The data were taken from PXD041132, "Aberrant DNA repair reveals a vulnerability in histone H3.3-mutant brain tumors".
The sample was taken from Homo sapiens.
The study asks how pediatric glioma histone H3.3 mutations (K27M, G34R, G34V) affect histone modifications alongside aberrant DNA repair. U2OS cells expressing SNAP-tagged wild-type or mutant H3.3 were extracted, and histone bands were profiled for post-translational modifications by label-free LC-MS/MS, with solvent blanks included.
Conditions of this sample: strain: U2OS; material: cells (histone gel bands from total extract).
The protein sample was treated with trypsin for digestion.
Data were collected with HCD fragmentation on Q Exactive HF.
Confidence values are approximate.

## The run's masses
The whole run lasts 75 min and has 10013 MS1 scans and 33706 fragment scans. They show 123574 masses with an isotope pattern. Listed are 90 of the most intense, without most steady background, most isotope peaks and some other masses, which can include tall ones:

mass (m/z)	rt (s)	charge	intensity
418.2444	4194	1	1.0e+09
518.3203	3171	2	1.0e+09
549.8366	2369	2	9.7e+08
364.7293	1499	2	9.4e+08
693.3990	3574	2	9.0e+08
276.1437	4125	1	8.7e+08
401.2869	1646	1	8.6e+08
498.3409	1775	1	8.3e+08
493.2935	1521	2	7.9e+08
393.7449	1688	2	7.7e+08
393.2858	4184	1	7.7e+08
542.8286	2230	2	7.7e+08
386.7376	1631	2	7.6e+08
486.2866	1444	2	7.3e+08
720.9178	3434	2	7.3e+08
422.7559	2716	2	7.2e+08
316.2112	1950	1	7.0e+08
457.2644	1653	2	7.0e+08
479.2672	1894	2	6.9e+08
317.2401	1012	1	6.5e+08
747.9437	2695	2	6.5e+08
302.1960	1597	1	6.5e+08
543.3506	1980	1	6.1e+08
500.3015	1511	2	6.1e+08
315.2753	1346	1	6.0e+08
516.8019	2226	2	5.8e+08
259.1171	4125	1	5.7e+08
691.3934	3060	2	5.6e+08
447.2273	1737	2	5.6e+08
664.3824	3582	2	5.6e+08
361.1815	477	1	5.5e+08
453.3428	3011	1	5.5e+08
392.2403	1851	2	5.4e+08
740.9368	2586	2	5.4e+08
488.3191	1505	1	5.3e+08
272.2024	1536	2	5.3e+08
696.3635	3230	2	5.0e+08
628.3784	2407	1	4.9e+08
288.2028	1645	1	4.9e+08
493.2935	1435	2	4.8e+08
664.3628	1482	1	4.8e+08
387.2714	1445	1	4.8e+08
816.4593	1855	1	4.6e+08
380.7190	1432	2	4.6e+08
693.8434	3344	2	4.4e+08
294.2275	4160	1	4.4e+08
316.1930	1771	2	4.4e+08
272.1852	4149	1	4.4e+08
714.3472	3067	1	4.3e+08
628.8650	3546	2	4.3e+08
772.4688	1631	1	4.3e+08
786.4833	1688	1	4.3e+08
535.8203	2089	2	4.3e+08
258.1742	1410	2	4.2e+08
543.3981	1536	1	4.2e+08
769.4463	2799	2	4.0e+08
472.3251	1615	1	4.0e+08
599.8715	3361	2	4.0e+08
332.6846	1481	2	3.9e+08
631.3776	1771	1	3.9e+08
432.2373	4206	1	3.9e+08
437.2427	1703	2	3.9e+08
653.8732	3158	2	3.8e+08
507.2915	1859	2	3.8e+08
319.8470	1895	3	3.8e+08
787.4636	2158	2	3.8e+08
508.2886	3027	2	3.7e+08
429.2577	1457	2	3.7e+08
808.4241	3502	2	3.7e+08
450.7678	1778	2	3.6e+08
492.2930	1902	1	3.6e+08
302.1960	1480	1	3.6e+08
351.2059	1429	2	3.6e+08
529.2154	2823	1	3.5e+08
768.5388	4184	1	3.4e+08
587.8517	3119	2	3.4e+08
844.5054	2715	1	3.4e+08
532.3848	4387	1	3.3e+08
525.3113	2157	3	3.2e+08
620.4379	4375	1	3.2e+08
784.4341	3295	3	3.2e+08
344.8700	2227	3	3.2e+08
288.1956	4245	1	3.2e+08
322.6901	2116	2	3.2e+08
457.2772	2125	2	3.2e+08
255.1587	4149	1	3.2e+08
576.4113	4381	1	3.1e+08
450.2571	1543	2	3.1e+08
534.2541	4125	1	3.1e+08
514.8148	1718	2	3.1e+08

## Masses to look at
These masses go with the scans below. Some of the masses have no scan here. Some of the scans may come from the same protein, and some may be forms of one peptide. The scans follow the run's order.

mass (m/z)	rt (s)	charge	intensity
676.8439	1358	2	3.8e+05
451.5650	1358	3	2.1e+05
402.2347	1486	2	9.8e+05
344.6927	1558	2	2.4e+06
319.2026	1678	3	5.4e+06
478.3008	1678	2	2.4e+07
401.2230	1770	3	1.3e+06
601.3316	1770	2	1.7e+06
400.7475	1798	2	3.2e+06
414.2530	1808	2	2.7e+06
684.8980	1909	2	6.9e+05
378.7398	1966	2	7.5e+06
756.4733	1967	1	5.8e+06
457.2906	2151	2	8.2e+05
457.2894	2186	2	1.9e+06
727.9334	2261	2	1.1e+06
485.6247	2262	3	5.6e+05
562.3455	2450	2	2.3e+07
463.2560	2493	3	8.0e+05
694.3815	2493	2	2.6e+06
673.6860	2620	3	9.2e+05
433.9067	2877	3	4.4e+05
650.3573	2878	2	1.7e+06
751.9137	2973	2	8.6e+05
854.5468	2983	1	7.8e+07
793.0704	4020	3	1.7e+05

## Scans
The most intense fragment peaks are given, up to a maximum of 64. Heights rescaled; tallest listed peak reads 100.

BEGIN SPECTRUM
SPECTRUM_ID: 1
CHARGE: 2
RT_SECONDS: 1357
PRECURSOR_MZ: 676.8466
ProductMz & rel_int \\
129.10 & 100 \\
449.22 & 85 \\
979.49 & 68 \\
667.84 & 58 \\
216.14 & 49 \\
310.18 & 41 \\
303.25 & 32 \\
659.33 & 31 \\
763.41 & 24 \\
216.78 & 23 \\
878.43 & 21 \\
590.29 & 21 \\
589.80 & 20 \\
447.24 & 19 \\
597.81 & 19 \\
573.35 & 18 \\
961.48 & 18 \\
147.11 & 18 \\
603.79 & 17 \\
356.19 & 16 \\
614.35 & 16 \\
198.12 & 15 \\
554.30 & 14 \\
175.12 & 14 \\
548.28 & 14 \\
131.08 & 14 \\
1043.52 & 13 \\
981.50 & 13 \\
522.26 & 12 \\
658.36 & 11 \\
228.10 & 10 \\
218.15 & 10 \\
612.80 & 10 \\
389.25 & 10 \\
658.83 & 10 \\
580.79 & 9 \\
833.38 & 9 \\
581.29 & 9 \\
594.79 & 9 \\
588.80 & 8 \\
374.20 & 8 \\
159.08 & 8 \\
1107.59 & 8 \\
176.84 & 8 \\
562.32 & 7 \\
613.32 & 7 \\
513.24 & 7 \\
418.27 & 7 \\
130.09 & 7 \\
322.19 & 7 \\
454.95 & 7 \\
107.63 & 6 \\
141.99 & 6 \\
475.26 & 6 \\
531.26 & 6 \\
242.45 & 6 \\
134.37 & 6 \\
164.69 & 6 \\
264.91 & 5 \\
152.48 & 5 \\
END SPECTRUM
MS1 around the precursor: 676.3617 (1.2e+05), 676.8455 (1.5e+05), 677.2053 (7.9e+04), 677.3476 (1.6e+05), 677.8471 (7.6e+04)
ID: GTSKTDSKTHYK, probability 0.99
Annotated peaks: y1-H2O = 129.10, y1-NH3 = 130.09, a2 = 131.08, y1 = 147.11, b2 = 159.08, int SK-H2O = 198.12, int SK = 216.14, b3-H2O = 228.10, y2 = 310.18, b4-H2O = 356.19, b4 = 374.20, y3 = 447.24, b10²⁺ = 522.26, y4-NH3 = 531.26, y4 = 548.28, y9²⁺ = 554.30, y10-H2O²⁺ = 588.80, b11-H2O²⁺ = 594.79, y10²⁺ = 597.81, b11²⁺ = 603.79, y5-H2O = 658.36, precursor-H2O²⁺ = 667.84, y6 = 763.41, y7 = 878.43, y8-H2O = 961.48, y8 = 979.49, b10 = 1043.52, y9 = 1107.59

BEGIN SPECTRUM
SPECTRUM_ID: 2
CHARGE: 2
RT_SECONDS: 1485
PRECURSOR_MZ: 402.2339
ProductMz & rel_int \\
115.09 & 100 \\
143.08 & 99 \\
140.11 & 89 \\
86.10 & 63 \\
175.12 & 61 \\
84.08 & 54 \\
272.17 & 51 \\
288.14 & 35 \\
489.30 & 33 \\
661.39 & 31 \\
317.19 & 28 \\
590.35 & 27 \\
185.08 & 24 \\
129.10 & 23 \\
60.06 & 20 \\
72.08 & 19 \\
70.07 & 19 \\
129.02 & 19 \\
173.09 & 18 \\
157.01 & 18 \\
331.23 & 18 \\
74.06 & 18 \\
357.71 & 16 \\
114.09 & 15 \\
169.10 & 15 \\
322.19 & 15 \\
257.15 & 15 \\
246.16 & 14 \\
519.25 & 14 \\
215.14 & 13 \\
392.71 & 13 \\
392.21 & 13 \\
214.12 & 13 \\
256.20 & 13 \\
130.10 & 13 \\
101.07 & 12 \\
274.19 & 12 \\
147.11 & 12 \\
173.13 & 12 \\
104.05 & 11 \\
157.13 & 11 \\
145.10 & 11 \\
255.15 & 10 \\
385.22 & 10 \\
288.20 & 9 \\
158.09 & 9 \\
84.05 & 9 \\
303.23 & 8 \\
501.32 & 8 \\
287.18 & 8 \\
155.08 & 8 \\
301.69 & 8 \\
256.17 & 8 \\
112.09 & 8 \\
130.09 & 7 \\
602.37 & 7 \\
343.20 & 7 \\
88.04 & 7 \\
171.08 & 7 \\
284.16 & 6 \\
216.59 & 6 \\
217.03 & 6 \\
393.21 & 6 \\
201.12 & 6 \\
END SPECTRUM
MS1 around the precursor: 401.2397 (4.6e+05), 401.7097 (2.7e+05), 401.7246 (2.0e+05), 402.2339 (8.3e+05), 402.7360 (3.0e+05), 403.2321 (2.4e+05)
ID: AAATSAK[+56.0262]K, probability 0.90
Annotated peaks: imm. T = 74.06, imm. K-NH3 = 84.08, a2 = 115.09, y1-H2O = 129.10, y1-NH3 = 130.09, b2 = 143.08, y1 = 147.11, b3 = 214.12, y6-H2O²⁺ = 322.19, y2 = 331.23, int SAK[+56.0262] = 343.20, y7-H2O²⁺ = 357.71, y4 = 489.30, y5 = 590.35, y6 = 661.39

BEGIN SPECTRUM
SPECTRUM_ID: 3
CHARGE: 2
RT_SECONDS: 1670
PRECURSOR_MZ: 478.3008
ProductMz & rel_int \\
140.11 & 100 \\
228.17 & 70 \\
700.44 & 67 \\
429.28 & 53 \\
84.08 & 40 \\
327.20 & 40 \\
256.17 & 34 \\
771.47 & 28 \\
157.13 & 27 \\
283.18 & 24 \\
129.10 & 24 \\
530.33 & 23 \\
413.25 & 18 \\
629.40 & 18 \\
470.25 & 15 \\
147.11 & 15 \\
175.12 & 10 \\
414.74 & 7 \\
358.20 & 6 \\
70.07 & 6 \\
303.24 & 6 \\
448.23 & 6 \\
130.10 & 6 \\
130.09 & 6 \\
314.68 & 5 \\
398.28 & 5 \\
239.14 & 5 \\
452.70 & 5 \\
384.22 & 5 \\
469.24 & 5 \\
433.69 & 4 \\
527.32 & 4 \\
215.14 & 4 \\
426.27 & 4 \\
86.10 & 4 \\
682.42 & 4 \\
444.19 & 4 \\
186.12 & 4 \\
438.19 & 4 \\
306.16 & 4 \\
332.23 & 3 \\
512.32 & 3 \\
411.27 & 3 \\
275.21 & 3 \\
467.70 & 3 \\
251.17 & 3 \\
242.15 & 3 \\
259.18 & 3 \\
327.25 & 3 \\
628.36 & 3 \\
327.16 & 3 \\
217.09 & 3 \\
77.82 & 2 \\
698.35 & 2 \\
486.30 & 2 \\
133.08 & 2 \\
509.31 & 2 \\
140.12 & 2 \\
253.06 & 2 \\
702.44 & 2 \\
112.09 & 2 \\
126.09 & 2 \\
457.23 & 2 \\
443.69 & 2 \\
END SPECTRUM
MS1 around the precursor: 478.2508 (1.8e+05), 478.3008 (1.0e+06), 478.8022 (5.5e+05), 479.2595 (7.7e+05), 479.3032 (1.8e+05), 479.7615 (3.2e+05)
ID: K[+56.0262]AAVTPGKK, probability 0.85
Annotated peaks: imm. P = 70.07, imm. K-NH3 = 84.08, y1-H2O = 129.10, y1-NH3 = 130.09, y1 = 147.11, a1 = 157.13, int GK = 186.12, a2 = 228.17, b2-NH3 = 239.14, int AAV = 242.15, b2 = 256.17, y2 = 275.21, int PGK = 283.18, b3 = 327.20, y3 = 332.23, int TPGK = 384.22, a4 = 398.28, b4 = 426.27, y4 = 429.28, b5-H2O = 509.31, y5-H2O = 512.32, b5 = 527.32, y5 = 530.33, y6 = 629.40, y7-H2O = 682.42, y7 = 700.44, y8 = 771.47

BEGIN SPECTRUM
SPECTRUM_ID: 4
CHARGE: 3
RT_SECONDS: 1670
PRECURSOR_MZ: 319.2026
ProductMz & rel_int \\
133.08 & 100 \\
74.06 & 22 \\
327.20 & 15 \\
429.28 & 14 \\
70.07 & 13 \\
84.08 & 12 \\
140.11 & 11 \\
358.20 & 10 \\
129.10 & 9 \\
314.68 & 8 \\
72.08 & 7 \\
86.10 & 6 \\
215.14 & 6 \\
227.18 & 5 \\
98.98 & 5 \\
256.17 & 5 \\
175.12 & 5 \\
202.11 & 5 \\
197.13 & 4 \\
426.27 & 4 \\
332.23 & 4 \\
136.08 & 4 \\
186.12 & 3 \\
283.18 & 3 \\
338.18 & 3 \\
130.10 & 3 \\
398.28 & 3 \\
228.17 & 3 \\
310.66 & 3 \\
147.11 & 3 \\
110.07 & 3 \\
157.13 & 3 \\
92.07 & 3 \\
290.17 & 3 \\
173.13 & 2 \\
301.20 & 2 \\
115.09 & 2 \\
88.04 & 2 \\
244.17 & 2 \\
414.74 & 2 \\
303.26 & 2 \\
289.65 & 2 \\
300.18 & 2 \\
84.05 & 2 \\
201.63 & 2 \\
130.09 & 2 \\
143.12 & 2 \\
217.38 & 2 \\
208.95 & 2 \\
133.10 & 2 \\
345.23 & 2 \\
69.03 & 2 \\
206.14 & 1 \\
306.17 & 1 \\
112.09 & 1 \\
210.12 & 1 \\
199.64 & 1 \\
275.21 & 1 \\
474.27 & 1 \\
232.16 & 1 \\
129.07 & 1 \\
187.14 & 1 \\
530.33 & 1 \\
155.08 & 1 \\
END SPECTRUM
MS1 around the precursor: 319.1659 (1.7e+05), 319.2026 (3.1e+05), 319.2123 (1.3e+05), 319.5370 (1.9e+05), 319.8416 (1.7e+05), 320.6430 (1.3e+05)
The same neutral mass as scan 3, in a different charge state and at about the same time. The peaks in common include that scan's b2, b3, b4, y1, y2, y3, y4 and y5.
ID: K[+56.0262]AAVTPGKK, probability 0.90
Annotated peaks: imm. P = 70.07, imm. V = 72.08, y1²⁺ = 74.06, imm. K-NH3 = 84.08, y1-H2O = 129.10, y1-NH3 = 130.09, y1 = 147.11, a1 = 157.13, y4²⁺ = 215.14, a2 = 228.17, b2 = 256.17, y2 = 275.21, int PGK = 283.18, b3 = 327.20, y3 = 332.23, a4 = 398.28, b4 = 426.27, y4 = 429.28, y5 = 530.33

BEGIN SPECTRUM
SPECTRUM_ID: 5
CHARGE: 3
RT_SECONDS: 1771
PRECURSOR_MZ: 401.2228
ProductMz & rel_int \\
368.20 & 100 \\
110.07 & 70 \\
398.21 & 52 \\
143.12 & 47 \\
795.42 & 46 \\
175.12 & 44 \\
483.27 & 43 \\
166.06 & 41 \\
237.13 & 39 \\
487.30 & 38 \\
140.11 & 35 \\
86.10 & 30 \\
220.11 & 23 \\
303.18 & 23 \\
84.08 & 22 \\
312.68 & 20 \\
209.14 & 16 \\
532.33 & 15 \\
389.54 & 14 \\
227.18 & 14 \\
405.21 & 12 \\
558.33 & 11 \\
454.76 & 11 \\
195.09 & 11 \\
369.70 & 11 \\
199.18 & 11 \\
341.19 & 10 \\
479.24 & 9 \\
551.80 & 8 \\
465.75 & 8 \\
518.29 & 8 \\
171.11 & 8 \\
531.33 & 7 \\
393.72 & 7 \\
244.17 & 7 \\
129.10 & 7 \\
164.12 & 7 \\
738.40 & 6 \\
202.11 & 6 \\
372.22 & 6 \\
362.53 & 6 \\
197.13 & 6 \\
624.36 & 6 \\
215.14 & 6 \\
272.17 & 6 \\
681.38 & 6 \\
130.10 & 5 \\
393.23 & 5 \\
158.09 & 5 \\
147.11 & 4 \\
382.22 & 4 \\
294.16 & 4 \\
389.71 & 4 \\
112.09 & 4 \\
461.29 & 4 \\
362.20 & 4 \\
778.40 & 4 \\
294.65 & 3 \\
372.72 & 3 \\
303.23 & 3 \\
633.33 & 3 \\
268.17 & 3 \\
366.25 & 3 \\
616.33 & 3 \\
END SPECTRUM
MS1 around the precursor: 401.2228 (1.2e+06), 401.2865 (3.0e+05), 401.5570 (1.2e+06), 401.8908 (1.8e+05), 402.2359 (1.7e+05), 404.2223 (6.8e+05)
ID: VHGIGGGHK[+56.0262]QR, probability 0.90
Annotated peaks: imm. L/I = 86.10, imm. H = 110.07, imm. R-NH3 = 112.09, int GI-CO = 143.12, y1-NH3 = 158.09, int GI = 171.11, y1 = 175.12, int HG = 195.09, a2 = 209.14, b2 = 237.13, b3 = 294.16, y2 = 303.18, y4²⁺ = 312.68, y5²⁺ = 341.19, y10³⁺ = 368.20, y6²⁺ = 369.70, y7-NH3²⁺ = 389.71, y7²⁺ = 398.21, y8²⁺ = 454.76, y9²⁺ = 483.27, y3 = 487.30, y10²⁺ = 551.80, y4 = 624.36, y5 = 681.38, y6 = 738.40, y7-NH3 = 778.40, y7 = 795.42

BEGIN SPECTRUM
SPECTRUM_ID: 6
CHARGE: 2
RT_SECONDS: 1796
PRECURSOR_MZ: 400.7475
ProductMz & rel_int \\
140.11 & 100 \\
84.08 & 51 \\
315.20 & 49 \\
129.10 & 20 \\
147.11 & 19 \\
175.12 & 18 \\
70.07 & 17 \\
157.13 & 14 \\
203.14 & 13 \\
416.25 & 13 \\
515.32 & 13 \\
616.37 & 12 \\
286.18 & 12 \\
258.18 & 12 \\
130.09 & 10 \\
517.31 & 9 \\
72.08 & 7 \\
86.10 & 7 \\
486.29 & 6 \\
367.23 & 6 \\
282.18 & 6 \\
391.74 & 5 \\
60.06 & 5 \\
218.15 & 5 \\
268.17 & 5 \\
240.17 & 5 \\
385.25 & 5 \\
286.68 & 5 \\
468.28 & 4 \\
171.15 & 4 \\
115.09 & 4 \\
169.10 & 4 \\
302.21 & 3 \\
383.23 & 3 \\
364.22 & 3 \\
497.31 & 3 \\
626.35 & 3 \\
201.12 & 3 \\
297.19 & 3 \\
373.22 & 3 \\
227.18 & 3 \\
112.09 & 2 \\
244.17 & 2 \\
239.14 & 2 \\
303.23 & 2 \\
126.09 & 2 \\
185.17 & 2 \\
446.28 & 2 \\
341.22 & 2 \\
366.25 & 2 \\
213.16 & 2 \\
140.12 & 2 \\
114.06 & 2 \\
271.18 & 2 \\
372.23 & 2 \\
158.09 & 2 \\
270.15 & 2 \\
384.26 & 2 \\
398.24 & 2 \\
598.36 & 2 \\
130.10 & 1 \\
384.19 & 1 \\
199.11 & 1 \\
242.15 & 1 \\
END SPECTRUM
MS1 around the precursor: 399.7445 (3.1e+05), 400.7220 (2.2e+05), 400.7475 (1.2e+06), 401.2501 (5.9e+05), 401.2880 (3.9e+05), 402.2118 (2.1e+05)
ID: K[+56.0262]TVTPAK, probability 0.80 or [+56.0262]-KTVTPAK, probability 0.10
Localization is not certain.
Annotated peaks (best match): imm. P = 70.07, imm. V = 72.08, imm. K-NH3 = 84.08, y1-H2O = 129.10, y1-NH3 = 130.09, y1 = 147.11, a1 = 157.13, int PA = 169.10, int TP = 199.11, y2-NH3 = 201.12, y2 = 218.15, a2 = 258.18, b2-H2O = 268.17, int TPA = 270.15, b2 = 286.18, y3-H2O = 297.19, y3 = 315.20, b3-H2O = 367.23, b3 = 385.25, precursor-H2O²⁺ = 391.74, y4-H2O = 398.24, y4 = 416.25, b4-H2O = 468.28, b4 = 486.29, y5-H2O = 497.31, y5 = 515.32, y6 = 616.37

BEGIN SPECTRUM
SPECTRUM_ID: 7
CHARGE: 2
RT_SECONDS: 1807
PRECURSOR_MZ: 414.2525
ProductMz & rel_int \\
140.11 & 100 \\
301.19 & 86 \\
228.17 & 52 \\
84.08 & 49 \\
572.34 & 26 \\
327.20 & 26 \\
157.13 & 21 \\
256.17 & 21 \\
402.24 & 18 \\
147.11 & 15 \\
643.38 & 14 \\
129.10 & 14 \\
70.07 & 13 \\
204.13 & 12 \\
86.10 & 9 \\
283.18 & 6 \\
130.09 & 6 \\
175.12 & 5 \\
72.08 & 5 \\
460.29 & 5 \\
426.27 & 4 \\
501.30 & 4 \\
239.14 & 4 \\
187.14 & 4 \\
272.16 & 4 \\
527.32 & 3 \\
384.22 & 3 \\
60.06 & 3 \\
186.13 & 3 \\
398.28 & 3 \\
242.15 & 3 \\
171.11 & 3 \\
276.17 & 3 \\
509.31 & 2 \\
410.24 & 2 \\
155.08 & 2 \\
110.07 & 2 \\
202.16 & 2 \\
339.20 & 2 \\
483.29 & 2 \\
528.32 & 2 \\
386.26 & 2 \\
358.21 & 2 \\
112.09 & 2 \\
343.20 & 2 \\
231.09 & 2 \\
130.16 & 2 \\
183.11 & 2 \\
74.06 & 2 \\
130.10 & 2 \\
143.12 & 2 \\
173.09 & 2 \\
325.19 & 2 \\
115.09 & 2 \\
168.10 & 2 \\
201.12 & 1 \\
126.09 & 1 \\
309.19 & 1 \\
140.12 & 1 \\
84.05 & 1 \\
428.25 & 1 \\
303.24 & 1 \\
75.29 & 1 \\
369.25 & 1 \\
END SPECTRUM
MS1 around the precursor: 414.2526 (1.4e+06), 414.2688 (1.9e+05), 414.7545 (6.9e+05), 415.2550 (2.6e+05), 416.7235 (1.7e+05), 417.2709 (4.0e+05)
Relative to scan 4, this peptide measures about 128.10 Da lighter. The peaks in common include scan 4's b2, b3, b4 and y1. Moved by the same mass: that scan's y3 to 204.13 (y2 here), y4 to 301.19 (y3 here), y5 to 402.24 (y4 here).
ID: K[+56.0262]AAVTPGK, probability 0.75 or [+56.0262]-KAAVTPGK, probability 0.15
Localization is not certain.
Annotated peaks (best match): imm. P = 70.07, imm. V = 72.08, imm. T = 74.06, imm. K-NH3 = 84.08, y1-H2O = 129.10, y1-NH3 = 130.09, int AV-CO = 143.12, y1 = 147.11, int PG = 155.08, a1 = 157.13, int AV = 171.11, int VT-H2O = 183.11, y2-H2O = 186.13, int VT = 201.12, y2 = 204.13, a2 = 228.17, b2-NH3 = 239.14, b2 = 256.17, int AVT = 272.16, y3-H2O = 283.18, y3 = 301.19, b3-H2O = 309.19, b3 = 327.20, int AAVT = 343.20, y4-H2O = 384.22, a4 = 398.28, y4 = 402.24, b4 = 426.27, y5-H2O = 483.29, y5 = 501.30, b5-H2O = 509.31, b5 = 527.32, y6 = 572.34, y7 = 643.38

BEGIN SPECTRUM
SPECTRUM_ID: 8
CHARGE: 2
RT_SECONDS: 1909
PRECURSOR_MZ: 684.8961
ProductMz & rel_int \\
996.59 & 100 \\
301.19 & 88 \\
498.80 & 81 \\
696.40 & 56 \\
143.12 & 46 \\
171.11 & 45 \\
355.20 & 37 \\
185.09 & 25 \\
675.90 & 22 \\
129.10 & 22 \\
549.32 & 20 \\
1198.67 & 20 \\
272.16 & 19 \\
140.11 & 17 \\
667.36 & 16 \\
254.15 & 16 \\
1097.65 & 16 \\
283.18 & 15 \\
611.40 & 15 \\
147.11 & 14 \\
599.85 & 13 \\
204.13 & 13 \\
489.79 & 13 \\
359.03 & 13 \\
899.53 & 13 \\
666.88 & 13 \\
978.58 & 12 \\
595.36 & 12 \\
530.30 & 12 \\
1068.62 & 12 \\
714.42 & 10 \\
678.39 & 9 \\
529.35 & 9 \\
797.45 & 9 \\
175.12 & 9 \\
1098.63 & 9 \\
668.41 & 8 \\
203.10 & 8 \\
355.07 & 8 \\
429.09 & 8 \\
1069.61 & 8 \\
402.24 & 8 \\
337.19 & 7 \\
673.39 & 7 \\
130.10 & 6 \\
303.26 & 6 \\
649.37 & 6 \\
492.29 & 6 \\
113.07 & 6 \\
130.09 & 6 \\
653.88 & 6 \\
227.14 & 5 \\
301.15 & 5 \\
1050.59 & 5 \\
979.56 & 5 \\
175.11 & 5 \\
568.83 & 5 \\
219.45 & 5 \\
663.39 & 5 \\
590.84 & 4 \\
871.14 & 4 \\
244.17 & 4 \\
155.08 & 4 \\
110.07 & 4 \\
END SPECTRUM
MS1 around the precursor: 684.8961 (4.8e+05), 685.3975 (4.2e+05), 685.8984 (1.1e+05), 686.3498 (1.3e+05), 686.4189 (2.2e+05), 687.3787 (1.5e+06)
ID: AVTTPGKK[+56.0262]GATPGK, probability 0.85
Annotated peaks: y1-H2O = 129.10, y1-NH3 = 130.09, a2 = 143.12, y1 = 147.11, int PG = 155.08, b2 = 171.11, int TT-H2O = 185.09, int TT = 203.10, y2 = 204.13, a3 = 244.17, b3-H2O = 254.15, b3 = 272.16, y3-H2O = 283.18, y3 = 301.19, b4-H2O = 355.20, y4 = 402.24, y10-H2O²⁺ = 489.79, y10²⁺ = 498.80, y6 = 530.30, y11²⁺ = 549.32, y12-H2O²⁺ = 590.84, int PGKK[+56.0262]GA = 595.36, y12²⁺ = 599.85, y13²⁺ = 649.37, precursor-H2O²⁺ = 675.90, y7-H2O = 696.40, y7 = 714.42, y9 = 899.53, y10-H2O = 978.58, y10-NH3 = 979.56, y10 = 996.59, b11-H2O = 1050.59, b11 = 1068.62, y11 = 1097.65, y12 = 1198.67

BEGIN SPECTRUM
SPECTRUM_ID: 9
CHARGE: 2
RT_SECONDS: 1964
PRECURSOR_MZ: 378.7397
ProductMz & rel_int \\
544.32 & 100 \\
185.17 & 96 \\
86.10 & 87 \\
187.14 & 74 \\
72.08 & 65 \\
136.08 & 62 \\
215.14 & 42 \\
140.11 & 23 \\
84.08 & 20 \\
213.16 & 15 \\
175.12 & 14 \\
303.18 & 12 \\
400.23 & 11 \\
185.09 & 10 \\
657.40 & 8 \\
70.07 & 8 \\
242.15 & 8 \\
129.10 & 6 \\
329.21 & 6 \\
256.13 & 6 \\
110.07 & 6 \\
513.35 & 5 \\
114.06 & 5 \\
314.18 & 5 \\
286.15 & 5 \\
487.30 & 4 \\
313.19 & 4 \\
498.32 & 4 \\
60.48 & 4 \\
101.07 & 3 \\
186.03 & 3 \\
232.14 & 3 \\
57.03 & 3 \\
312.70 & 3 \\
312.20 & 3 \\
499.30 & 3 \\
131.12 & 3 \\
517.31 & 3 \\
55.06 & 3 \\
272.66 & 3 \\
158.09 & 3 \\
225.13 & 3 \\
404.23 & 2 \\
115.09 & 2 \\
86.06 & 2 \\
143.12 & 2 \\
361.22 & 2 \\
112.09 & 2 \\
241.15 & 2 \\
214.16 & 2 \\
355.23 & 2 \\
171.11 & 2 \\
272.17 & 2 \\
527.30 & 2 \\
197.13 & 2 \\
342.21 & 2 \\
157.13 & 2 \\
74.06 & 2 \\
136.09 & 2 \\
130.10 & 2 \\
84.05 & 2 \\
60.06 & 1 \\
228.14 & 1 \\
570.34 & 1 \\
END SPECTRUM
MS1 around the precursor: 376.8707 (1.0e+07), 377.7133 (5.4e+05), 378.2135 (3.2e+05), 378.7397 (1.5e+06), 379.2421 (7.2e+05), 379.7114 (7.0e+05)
ID: VIGK[+56.0262]AGR, probability 0.90
Annotated peaks: imm. V = 72.08, imm. L/I = 86.10, imm. R-NH3 = 112.09, int IG-CO = 143.12, y1-NH3 = 158.09, int IG = 171.11, y1 = 175.12, a2 = 185.17, b2 = 213.16, y2 = 232.14, int GK[+56.0262] = 242.15, y5²⁺ = 272.66, y3-NH3 = 286.15, y3 = 303.18, int GK[+56.0262]A = 313.19, y6²⁺ = 329.21, int IGK[+56.0262] = 355.23, y4 = 487.30, y5-NH3 = 527.30, y5 = 544.32, y6 = 657.40

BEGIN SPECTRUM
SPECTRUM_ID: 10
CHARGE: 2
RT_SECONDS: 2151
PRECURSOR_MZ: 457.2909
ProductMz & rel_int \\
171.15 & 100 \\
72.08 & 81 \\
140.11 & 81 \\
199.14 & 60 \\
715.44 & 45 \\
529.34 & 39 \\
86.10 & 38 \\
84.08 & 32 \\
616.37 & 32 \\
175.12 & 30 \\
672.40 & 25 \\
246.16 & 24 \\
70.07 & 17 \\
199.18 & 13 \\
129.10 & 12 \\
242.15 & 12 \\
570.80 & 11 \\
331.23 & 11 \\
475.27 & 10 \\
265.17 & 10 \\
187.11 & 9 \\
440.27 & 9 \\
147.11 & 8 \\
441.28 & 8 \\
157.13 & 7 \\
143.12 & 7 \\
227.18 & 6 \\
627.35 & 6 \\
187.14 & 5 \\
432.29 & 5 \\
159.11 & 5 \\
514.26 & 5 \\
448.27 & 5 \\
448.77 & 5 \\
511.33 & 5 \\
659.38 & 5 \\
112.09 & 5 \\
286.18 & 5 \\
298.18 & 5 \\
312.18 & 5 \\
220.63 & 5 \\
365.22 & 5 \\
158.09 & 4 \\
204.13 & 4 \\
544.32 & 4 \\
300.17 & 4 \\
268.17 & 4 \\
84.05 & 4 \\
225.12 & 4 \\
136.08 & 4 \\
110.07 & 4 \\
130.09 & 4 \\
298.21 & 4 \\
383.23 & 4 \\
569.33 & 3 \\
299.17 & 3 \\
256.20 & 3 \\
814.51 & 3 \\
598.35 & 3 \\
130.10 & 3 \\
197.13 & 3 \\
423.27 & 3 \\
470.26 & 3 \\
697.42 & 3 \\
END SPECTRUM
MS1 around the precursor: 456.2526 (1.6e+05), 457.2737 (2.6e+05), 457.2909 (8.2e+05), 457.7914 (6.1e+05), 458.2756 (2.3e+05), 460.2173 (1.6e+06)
ID: VVVSPTK[+56.0262]K, probability 0.90
Annotated peaks: imm. P = 70.07, imm. V = 72.08, imm. K-NH3 = 84.08, y1-H2O = 129.10, y1-NH3 = 130.09, y1 = 147.11, int VS-CO = 159.11, a2 = 171.15, int VS = 187.11, b2 = 199.14, y4²⁺ = 265.17, int TK[+56.0262]-H2O = 268.17, int TK[+56.0262] = 286.18, b3 = 298.21, y2 = 331.23, int PTK[+56.0262]-H2O = 365.22, int PTK[+56.0262] = 383.23, y3 = 432.29, int SPTK[+56.0262] = 470.26, y4-H2O = 511.33, y4 = 529.34, y5-H2O = 598.35, y5 = 616.37, y6 = 715.44, y7 = 814.51

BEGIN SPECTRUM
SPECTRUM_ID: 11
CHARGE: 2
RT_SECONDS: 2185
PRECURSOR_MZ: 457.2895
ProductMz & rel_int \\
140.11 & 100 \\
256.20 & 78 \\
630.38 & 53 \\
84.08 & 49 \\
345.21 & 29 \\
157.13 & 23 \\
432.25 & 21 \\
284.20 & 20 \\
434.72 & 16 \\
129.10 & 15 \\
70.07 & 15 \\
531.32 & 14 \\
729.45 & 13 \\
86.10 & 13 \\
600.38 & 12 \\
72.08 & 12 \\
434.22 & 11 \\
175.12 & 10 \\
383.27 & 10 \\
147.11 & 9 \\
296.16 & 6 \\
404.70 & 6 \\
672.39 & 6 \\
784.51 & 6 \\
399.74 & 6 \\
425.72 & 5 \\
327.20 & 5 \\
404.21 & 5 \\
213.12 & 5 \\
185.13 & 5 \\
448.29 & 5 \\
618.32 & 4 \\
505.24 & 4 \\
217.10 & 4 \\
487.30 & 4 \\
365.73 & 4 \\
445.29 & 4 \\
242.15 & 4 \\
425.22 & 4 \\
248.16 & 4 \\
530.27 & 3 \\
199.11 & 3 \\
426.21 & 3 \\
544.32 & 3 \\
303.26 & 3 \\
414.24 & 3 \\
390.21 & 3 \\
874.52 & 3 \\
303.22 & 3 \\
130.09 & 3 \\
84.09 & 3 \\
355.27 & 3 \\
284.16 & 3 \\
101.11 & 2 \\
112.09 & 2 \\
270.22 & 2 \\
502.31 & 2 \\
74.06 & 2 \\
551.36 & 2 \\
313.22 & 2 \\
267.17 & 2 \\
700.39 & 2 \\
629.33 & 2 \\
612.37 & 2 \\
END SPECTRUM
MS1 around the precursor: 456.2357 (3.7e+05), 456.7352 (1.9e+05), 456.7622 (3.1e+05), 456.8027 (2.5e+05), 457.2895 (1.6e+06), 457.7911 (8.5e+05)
ID: K[+56.0262]VVVSPTK, probability 0.85
Annotated peaks: imm. P = 70.07, imm. V = 72.08, imm. T = 74.06, imm. K-NH3 = 84.08, imm. K = 101.11, y1-H2O = 129.10, y1-NH3 = 130.09, y1 = 147.11, a1 = 157.13, int PT = 199.11, y2 = 248.16, a2 = 256.20, b2-NH3 = 267.17, int VSP = 284.16, b2 = 284.20, y3-H2O = 327.20, y3 = 345.21, a3 = 355.27, b3 = 383.27, y4-H2O = 414.24, y4 = 432.25, precursor-H2O²⁺ = 448.29, y5 = 531.32, b5-H2O = 551.36, y6-H2O = 612.37, y6 = 630.38, y7 = 729.45

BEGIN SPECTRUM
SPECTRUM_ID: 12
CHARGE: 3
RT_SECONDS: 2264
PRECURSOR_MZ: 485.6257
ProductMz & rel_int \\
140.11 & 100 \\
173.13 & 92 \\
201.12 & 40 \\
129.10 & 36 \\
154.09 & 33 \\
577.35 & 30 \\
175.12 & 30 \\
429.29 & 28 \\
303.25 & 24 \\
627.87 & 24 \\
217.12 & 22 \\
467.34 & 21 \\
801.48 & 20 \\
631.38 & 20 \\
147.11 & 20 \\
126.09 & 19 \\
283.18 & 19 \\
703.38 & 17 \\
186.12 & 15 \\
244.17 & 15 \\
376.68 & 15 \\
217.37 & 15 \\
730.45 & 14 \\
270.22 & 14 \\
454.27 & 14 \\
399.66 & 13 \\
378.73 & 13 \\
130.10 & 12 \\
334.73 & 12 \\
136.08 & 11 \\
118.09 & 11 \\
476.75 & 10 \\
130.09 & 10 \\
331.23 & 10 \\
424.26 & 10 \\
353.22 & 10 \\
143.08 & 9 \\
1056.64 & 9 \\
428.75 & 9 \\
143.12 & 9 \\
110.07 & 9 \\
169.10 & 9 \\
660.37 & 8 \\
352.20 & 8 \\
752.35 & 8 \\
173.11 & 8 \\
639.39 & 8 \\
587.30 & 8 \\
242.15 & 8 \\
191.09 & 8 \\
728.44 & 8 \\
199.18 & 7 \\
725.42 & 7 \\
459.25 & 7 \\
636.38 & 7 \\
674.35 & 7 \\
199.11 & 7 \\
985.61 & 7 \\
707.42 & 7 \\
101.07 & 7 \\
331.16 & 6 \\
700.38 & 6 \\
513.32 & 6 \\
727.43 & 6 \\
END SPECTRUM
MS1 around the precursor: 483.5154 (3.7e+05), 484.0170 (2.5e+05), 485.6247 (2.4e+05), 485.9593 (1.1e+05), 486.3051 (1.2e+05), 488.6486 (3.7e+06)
ID: TVTPAK[+56.0262]AVTTPGKK, probability 0.90
Annotated peaks: y1-H2O = 129.10, y1-NH3 = 130.09, y1 = 147.11, a2 = 173.13, b2 = 201.12, int PGK = 283.18, int PAK[+56.0262] = 353.22, int PAK[+56.0262]A = 424.26, y4 = 429.29, b9-H2O²⁺ = 454.27, y11²⁺ = 577.35, y12²⁺ = 627.87, y6 = 631.38, b6-H2O = 636.38, b7-H2O = 707.42, b7 = 725.42, y7 = 730.45, y8 = 801.48, y9 = 985.61, y10 = 1056.64

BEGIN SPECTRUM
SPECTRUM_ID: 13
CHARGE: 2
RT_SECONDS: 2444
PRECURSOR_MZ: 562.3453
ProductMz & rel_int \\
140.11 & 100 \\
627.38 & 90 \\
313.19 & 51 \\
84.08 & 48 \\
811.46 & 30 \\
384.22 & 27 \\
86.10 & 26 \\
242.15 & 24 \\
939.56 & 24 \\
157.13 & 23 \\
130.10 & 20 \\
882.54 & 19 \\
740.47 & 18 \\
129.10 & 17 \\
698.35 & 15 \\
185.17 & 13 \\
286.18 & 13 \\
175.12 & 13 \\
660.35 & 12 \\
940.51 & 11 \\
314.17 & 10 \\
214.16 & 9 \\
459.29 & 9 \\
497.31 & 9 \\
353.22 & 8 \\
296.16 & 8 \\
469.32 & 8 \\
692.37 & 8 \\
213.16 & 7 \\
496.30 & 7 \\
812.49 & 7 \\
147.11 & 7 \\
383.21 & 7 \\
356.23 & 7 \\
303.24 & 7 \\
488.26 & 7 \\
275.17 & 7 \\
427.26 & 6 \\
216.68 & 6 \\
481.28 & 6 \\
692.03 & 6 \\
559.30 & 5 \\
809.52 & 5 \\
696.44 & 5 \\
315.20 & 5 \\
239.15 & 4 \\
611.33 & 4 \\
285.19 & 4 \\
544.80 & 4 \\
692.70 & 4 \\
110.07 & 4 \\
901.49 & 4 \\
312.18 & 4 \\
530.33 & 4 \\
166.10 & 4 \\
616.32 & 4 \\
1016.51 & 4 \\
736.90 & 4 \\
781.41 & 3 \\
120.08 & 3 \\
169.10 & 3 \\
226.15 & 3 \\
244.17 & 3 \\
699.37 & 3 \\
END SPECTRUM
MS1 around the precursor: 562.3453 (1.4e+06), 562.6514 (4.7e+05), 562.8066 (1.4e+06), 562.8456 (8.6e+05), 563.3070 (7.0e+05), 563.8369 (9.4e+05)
ID: K[+56.0262]GAAIPAK[+56.0262]GAK, probability 0.90
Annotated peaks: imm. K-NH3 = 84.08, imm. L/I = 86.10, y1-H2O = 129.10, y1 = 147.11, a1 = 157.13, int PA = 169.10, a2 = 214.16, b2 = 242.15, y3 = 275.17, a3 = 285.19, b3-NH3 = 296.16, b3 = 313.19, int PAK[+56.0262] = 353.22, a4 = 356.23, b4 = 384.22, y4 = 459.29, a5 = 469.32, int PAK[+56.0262]GA = 481.28, b5 = 497.31, y5 = 530.33, y6 = 627.38, y7 = 740.47, y9 = 882.54, y10 = 939.56

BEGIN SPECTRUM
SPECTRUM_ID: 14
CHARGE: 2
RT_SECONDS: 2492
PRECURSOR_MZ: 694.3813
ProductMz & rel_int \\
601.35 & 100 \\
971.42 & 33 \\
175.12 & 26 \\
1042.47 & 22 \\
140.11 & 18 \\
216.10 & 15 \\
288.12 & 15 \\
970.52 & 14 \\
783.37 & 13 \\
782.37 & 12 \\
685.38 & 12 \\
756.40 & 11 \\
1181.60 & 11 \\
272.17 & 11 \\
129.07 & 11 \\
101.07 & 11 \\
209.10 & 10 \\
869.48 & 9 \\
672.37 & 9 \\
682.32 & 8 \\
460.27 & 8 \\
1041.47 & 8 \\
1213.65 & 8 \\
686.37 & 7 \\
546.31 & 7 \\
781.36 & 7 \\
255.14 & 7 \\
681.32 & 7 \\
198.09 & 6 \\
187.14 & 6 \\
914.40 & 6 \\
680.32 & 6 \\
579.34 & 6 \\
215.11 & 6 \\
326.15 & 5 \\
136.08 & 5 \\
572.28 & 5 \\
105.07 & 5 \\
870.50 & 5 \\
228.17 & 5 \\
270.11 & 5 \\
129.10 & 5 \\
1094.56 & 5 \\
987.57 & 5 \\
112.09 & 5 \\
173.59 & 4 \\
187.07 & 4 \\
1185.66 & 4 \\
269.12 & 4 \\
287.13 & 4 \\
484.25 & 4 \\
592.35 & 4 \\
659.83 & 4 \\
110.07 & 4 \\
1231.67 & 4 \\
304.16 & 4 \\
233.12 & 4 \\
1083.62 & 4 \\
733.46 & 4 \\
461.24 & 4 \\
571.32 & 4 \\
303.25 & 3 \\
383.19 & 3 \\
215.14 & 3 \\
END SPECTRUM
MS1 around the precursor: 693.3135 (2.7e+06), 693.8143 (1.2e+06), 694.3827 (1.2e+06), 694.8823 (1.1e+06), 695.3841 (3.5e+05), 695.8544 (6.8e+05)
ID: ADTLTLK[+56.0262]ERER, probability 0.90
Annotated peaks: imm. R-NH3 = 112.09, y1 = 175.12, b2 = 187.07, int TL-CO = 187.14, int TL = 215.14, b3-H2O = 270.11, y2-NH3 = 287.13, b3 = 288.12, y2 = 304.16, b4-H2O = 383.19, y3 = 460.27, b5-H2O = 484.25, y4-NH3 = 572.28, y9-H2O²⁺ = 592.35, y9²⁺ = 601.35, precursor-H2O²⁺ = 685.38, y5-NH3 = 756.40, y6-NH3 = 869.48, y7 = 987.57, y8-NH3 = 1083.62, a10 = 1185.66, b10 = 1213.65

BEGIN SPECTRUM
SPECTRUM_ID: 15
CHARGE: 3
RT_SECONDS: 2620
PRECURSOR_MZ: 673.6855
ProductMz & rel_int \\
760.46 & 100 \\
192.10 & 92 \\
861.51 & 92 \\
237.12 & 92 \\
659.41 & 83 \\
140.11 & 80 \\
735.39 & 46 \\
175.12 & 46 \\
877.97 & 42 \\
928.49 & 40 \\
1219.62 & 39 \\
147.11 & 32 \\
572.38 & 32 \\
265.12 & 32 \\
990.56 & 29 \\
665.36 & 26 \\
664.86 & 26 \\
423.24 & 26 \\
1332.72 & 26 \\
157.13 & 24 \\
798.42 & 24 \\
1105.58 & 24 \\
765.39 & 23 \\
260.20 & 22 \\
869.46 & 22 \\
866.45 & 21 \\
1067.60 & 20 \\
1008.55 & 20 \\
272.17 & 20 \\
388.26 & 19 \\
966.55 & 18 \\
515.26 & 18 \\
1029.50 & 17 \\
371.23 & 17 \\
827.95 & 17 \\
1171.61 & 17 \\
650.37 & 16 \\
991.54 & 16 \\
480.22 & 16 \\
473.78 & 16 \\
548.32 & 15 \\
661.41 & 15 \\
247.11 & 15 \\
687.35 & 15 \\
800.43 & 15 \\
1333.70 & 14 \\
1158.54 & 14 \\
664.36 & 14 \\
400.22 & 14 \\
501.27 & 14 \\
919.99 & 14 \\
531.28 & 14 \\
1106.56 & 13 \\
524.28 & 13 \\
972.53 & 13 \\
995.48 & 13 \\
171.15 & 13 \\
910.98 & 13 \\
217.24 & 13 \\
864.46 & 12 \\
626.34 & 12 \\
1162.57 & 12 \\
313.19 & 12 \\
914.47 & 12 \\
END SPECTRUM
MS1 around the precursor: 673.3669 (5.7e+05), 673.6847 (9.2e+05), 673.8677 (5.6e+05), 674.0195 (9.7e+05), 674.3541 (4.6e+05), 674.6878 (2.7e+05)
ID: YTTK[+56.0262]HLNDETTSK[+56.0262]QIK, probability 0.90
Annotated peaks: y1 = 147.11, a2 = 237.12, b2-H2O = 247.11, y2 = 260.20, b2 = 265.12, int K[+56.0262]Q = 313.19, y3-NH3 = 371.23, y3 = 388.26, int SK[+56.0262]Q = 400.22, int TK[+56.0262]H = 423.24, int HLND = 480.22, int TSK[+56.0262]Q = 501.27, b8²⁺ = 515.26, int TTK[+56.0262]H = 524.28, y4 = 572.38, y5 = 659.41, b5 = 687.35, y12²⁺ = 735.39, y6 = 760.46, b6 = 800.43, y7 = 861.51, y14-NH3²⁺ = 869.46, y14²⁺ = 877.97, b7 = 914.47, y15-NH3²⁺ = 919.99, y15²⁺ = 928.49, y8-H2O = 972.53, y8 = 990.56, b8 = 1029.50, y9 = 1105.58, b9 = 1158.54, y10 = 1219.62, y11 = 1332.72

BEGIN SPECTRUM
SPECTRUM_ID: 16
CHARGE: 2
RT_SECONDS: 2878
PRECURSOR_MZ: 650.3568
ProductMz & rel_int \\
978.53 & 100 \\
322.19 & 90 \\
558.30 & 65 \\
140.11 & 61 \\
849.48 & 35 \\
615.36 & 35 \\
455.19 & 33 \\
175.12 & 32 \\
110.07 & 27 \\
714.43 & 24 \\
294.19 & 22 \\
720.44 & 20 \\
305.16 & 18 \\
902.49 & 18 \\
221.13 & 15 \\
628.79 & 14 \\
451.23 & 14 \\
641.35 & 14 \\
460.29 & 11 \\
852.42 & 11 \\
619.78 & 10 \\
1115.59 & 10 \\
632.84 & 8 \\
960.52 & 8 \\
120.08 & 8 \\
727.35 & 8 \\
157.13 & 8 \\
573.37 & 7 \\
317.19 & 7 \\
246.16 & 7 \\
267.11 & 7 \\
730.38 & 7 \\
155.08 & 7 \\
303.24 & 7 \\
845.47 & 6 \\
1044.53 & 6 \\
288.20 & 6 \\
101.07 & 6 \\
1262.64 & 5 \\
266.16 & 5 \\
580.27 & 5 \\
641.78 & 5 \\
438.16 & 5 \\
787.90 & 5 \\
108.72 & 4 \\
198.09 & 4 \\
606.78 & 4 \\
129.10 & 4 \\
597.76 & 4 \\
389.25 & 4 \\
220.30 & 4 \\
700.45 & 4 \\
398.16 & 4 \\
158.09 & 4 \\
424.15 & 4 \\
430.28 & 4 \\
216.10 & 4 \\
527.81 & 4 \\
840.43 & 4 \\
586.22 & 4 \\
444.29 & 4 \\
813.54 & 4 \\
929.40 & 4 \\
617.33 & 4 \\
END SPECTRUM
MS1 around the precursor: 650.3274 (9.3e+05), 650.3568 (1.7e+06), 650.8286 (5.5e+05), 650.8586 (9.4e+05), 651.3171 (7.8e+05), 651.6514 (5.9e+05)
ID: K[+56.0262]HEEFIATIR, probability 0.90
Annotated peaks: imm. H = 110.07, imm. F = 120.08, a1 = 157.13, y1-NH3 = 158.09, y1 = 175.12, int HE = 267.11, y2 = 288.20, a2 = 294.19, b2-NH3 = 305.16, b2 = 322.19, y3 = 389.25, b3 = 451.23, y4 = 460.29, y9²⁺ = 558.30, y5 = 573.37, b4 = 580.27, precursor-H2O²⁺ = 641.35, y6 = 720.44, b5 = 727.35, b6 = 840.43, y7 = 849.48, y8-H2O = 960.52, y8 = 978.53, y9 = 1115.59

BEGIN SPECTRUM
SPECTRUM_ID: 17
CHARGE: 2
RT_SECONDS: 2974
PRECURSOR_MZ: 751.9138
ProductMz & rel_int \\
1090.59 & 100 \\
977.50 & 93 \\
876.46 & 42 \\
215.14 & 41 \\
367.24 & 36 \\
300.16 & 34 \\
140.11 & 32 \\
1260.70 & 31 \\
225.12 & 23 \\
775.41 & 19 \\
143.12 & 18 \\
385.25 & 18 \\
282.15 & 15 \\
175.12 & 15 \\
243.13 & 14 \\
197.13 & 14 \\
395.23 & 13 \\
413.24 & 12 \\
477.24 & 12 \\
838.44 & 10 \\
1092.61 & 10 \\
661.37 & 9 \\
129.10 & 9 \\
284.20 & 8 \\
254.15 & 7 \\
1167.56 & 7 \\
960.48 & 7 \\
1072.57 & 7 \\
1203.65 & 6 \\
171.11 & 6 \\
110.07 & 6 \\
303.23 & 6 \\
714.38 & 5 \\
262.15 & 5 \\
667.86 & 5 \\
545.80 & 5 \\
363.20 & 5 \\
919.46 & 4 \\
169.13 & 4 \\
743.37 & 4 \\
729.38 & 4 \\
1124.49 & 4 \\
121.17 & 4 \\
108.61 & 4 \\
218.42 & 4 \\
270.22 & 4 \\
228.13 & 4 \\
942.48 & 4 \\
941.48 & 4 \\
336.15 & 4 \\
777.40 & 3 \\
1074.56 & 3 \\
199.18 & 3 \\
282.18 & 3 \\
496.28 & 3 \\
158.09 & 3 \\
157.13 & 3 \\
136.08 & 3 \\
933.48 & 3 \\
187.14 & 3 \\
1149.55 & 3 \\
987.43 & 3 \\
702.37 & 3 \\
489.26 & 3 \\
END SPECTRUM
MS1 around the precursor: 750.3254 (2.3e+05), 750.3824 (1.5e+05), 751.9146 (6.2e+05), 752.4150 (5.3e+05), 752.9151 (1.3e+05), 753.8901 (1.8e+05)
ID: EIGILTTNK[+56.0262]NTSR, probability 0.90
Annotated peaks: int IG-CO = 143.12, y1-NH3 = 158.09, int IG = 171.11, y1 = 175.12, a2 = 215.14, b2-H2O = 225.12, b2 = 243.13, y2 = 262.15, b3-H2O = 282.15, int IGI = 284.20, b3 = 300.16, y3 = 363.20, a4 = 385.25, b4-H2O = 395.23, b4 = 413.24, y4 = 477.24, y8²⁺ = 489.26, y9²⁺ = 545.80, y5 = 661.37, y6 = 775.41, y7 = 876.46, y8-NH3 = 960.48, y8 = 977.50, y9 = 1090.59, y11 = 1260.70

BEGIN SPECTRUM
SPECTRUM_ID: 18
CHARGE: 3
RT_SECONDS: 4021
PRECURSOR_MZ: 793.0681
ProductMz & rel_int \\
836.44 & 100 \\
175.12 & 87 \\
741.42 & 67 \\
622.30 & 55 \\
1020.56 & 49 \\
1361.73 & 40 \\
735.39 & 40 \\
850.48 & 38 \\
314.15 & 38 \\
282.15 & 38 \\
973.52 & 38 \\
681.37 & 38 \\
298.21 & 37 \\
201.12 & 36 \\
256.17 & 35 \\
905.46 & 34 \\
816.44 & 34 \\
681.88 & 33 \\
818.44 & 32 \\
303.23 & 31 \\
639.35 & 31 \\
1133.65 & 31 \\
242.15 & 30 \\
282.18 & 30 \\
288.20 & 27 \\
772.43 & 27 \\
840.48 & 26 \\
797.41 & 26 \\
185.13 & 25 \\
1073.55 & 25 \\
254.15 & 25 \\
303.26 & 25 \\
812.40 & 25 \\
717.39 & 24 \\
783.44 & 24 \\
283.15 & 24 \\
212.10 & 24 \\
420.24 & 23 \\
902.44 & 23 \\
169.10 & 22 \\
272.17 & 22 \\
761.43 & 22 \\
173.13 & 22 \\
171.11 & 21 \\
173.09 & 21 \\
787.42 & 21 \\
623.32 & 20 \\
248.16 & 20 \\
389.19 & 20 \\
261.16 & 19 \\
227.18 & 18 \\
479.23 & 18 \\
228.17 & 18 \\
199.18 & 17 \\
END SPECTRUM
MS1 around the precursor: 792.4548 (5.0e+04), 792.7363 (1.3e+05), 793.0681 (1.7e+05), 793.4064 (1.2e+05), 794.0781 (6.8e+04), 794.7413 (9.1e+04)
ID: MSLFYAEATPMLK[+56.0262]TLSDATTK at M+2, probability 0.40
Annotated peaks: y2 = 248.16, b3-H2O = 314.15, y4 = 420.24, b4 = 479.23, y6 = 622.30, y12²⁺ = 681.37, y7 = 735.39, b14-NH3²⁺ = 812.40, y8-H2O = 818.44, y8 = 836.44, y9 = 1020.56, y10 = 1133.65, y12 = 1361.73

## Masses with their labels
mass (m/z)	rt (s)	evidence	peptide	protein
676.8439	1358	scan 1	GTSKTDSKTHYK	SRSF10
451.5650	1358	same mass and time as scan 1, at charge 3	GTSKTDSKTHYK	SRSF10
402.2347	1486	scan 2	AAATSAK[+56.0262]K	NCL
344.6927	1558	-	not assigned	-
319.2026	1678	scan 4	K[+56.0262]AAVTPGKK	NCL
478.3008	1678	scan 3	K[+56.0262]AAVTPGKK	NCL
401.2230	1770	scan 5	VHGIGGGHK[+56.0262]QR	MRPL2
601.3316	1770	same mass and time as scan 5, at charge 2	VHGIGGGHK[+56.0262]QR	MRPL2
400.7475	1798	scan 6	K[+56.0262]TVTPAK (site uncertain)	NCL
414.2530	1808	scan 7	K[+56.0262]AAVTPGK (site uncertain)	NCL
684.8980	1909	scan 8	AVTTPGKK[+56.0262]GATPGK	NCL
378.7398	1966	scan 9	VIGK[+56.0262]AGR	MRPL2
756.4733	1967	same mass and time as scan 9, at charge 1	VIGK[+56.0262]AGR	MRPL2
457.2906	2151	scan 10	VVVSPTK[+56.0262]K	NCL
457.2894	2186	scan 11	K[+56.0262]VVVSPTK	NCL
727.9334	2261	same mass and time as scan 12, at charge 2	TVTPAK[+56.0262]AVTTPGKK	NCL
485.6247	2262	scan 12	TVTPAK[+56.0262]AVTTPGKK	NCL
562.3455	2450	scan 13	K[+56.0262]GAAIPAK[+56.0262]GAK	NCL
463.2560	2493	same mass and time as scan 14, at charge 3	ADTLTLK[+56.0262]ERER	SEPTIN2
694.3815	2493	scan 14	ADTLTLK[+56.0262]ERER	SEPTIN2
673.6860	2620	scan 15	YTTK[+56.0262]HLNDETTSK[+56.0262]QIK	CYRIB
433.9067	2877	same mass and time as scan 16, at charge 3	K[+56.0262]HEEFIATIR	ZC2HC1A
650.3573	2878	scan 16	K[+56.0262]HEEFIATIR	ZC2HC1A
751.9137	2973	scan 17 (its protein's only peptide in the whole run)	EIGILTTNK[+56.0262]NTSR	ABI1 (or a close relative) (rests on one peptide)
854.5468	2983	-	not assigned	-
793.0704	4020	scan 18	MSLFYAEATPMLK[+56.0262]TLSDATTK at M+2 (only a guess)	CYRIB, if the peptide is right

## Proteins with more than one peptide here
- Scans 2, 3, 4, 6, 7, 8, 10, 11, 12 and 13: 9 peptides of Nucleolin (NCL, P19338). These scans cover residues 56-71, 80-88, 96-116 and 125-135 of its 710 residues.
- Scans 5 and 9: 2 peptides of Large ribosomal subunit protein uL2m (MRPL2, Q5T653). These scans cover residues 93-103 and 256-262 of its 305 residues.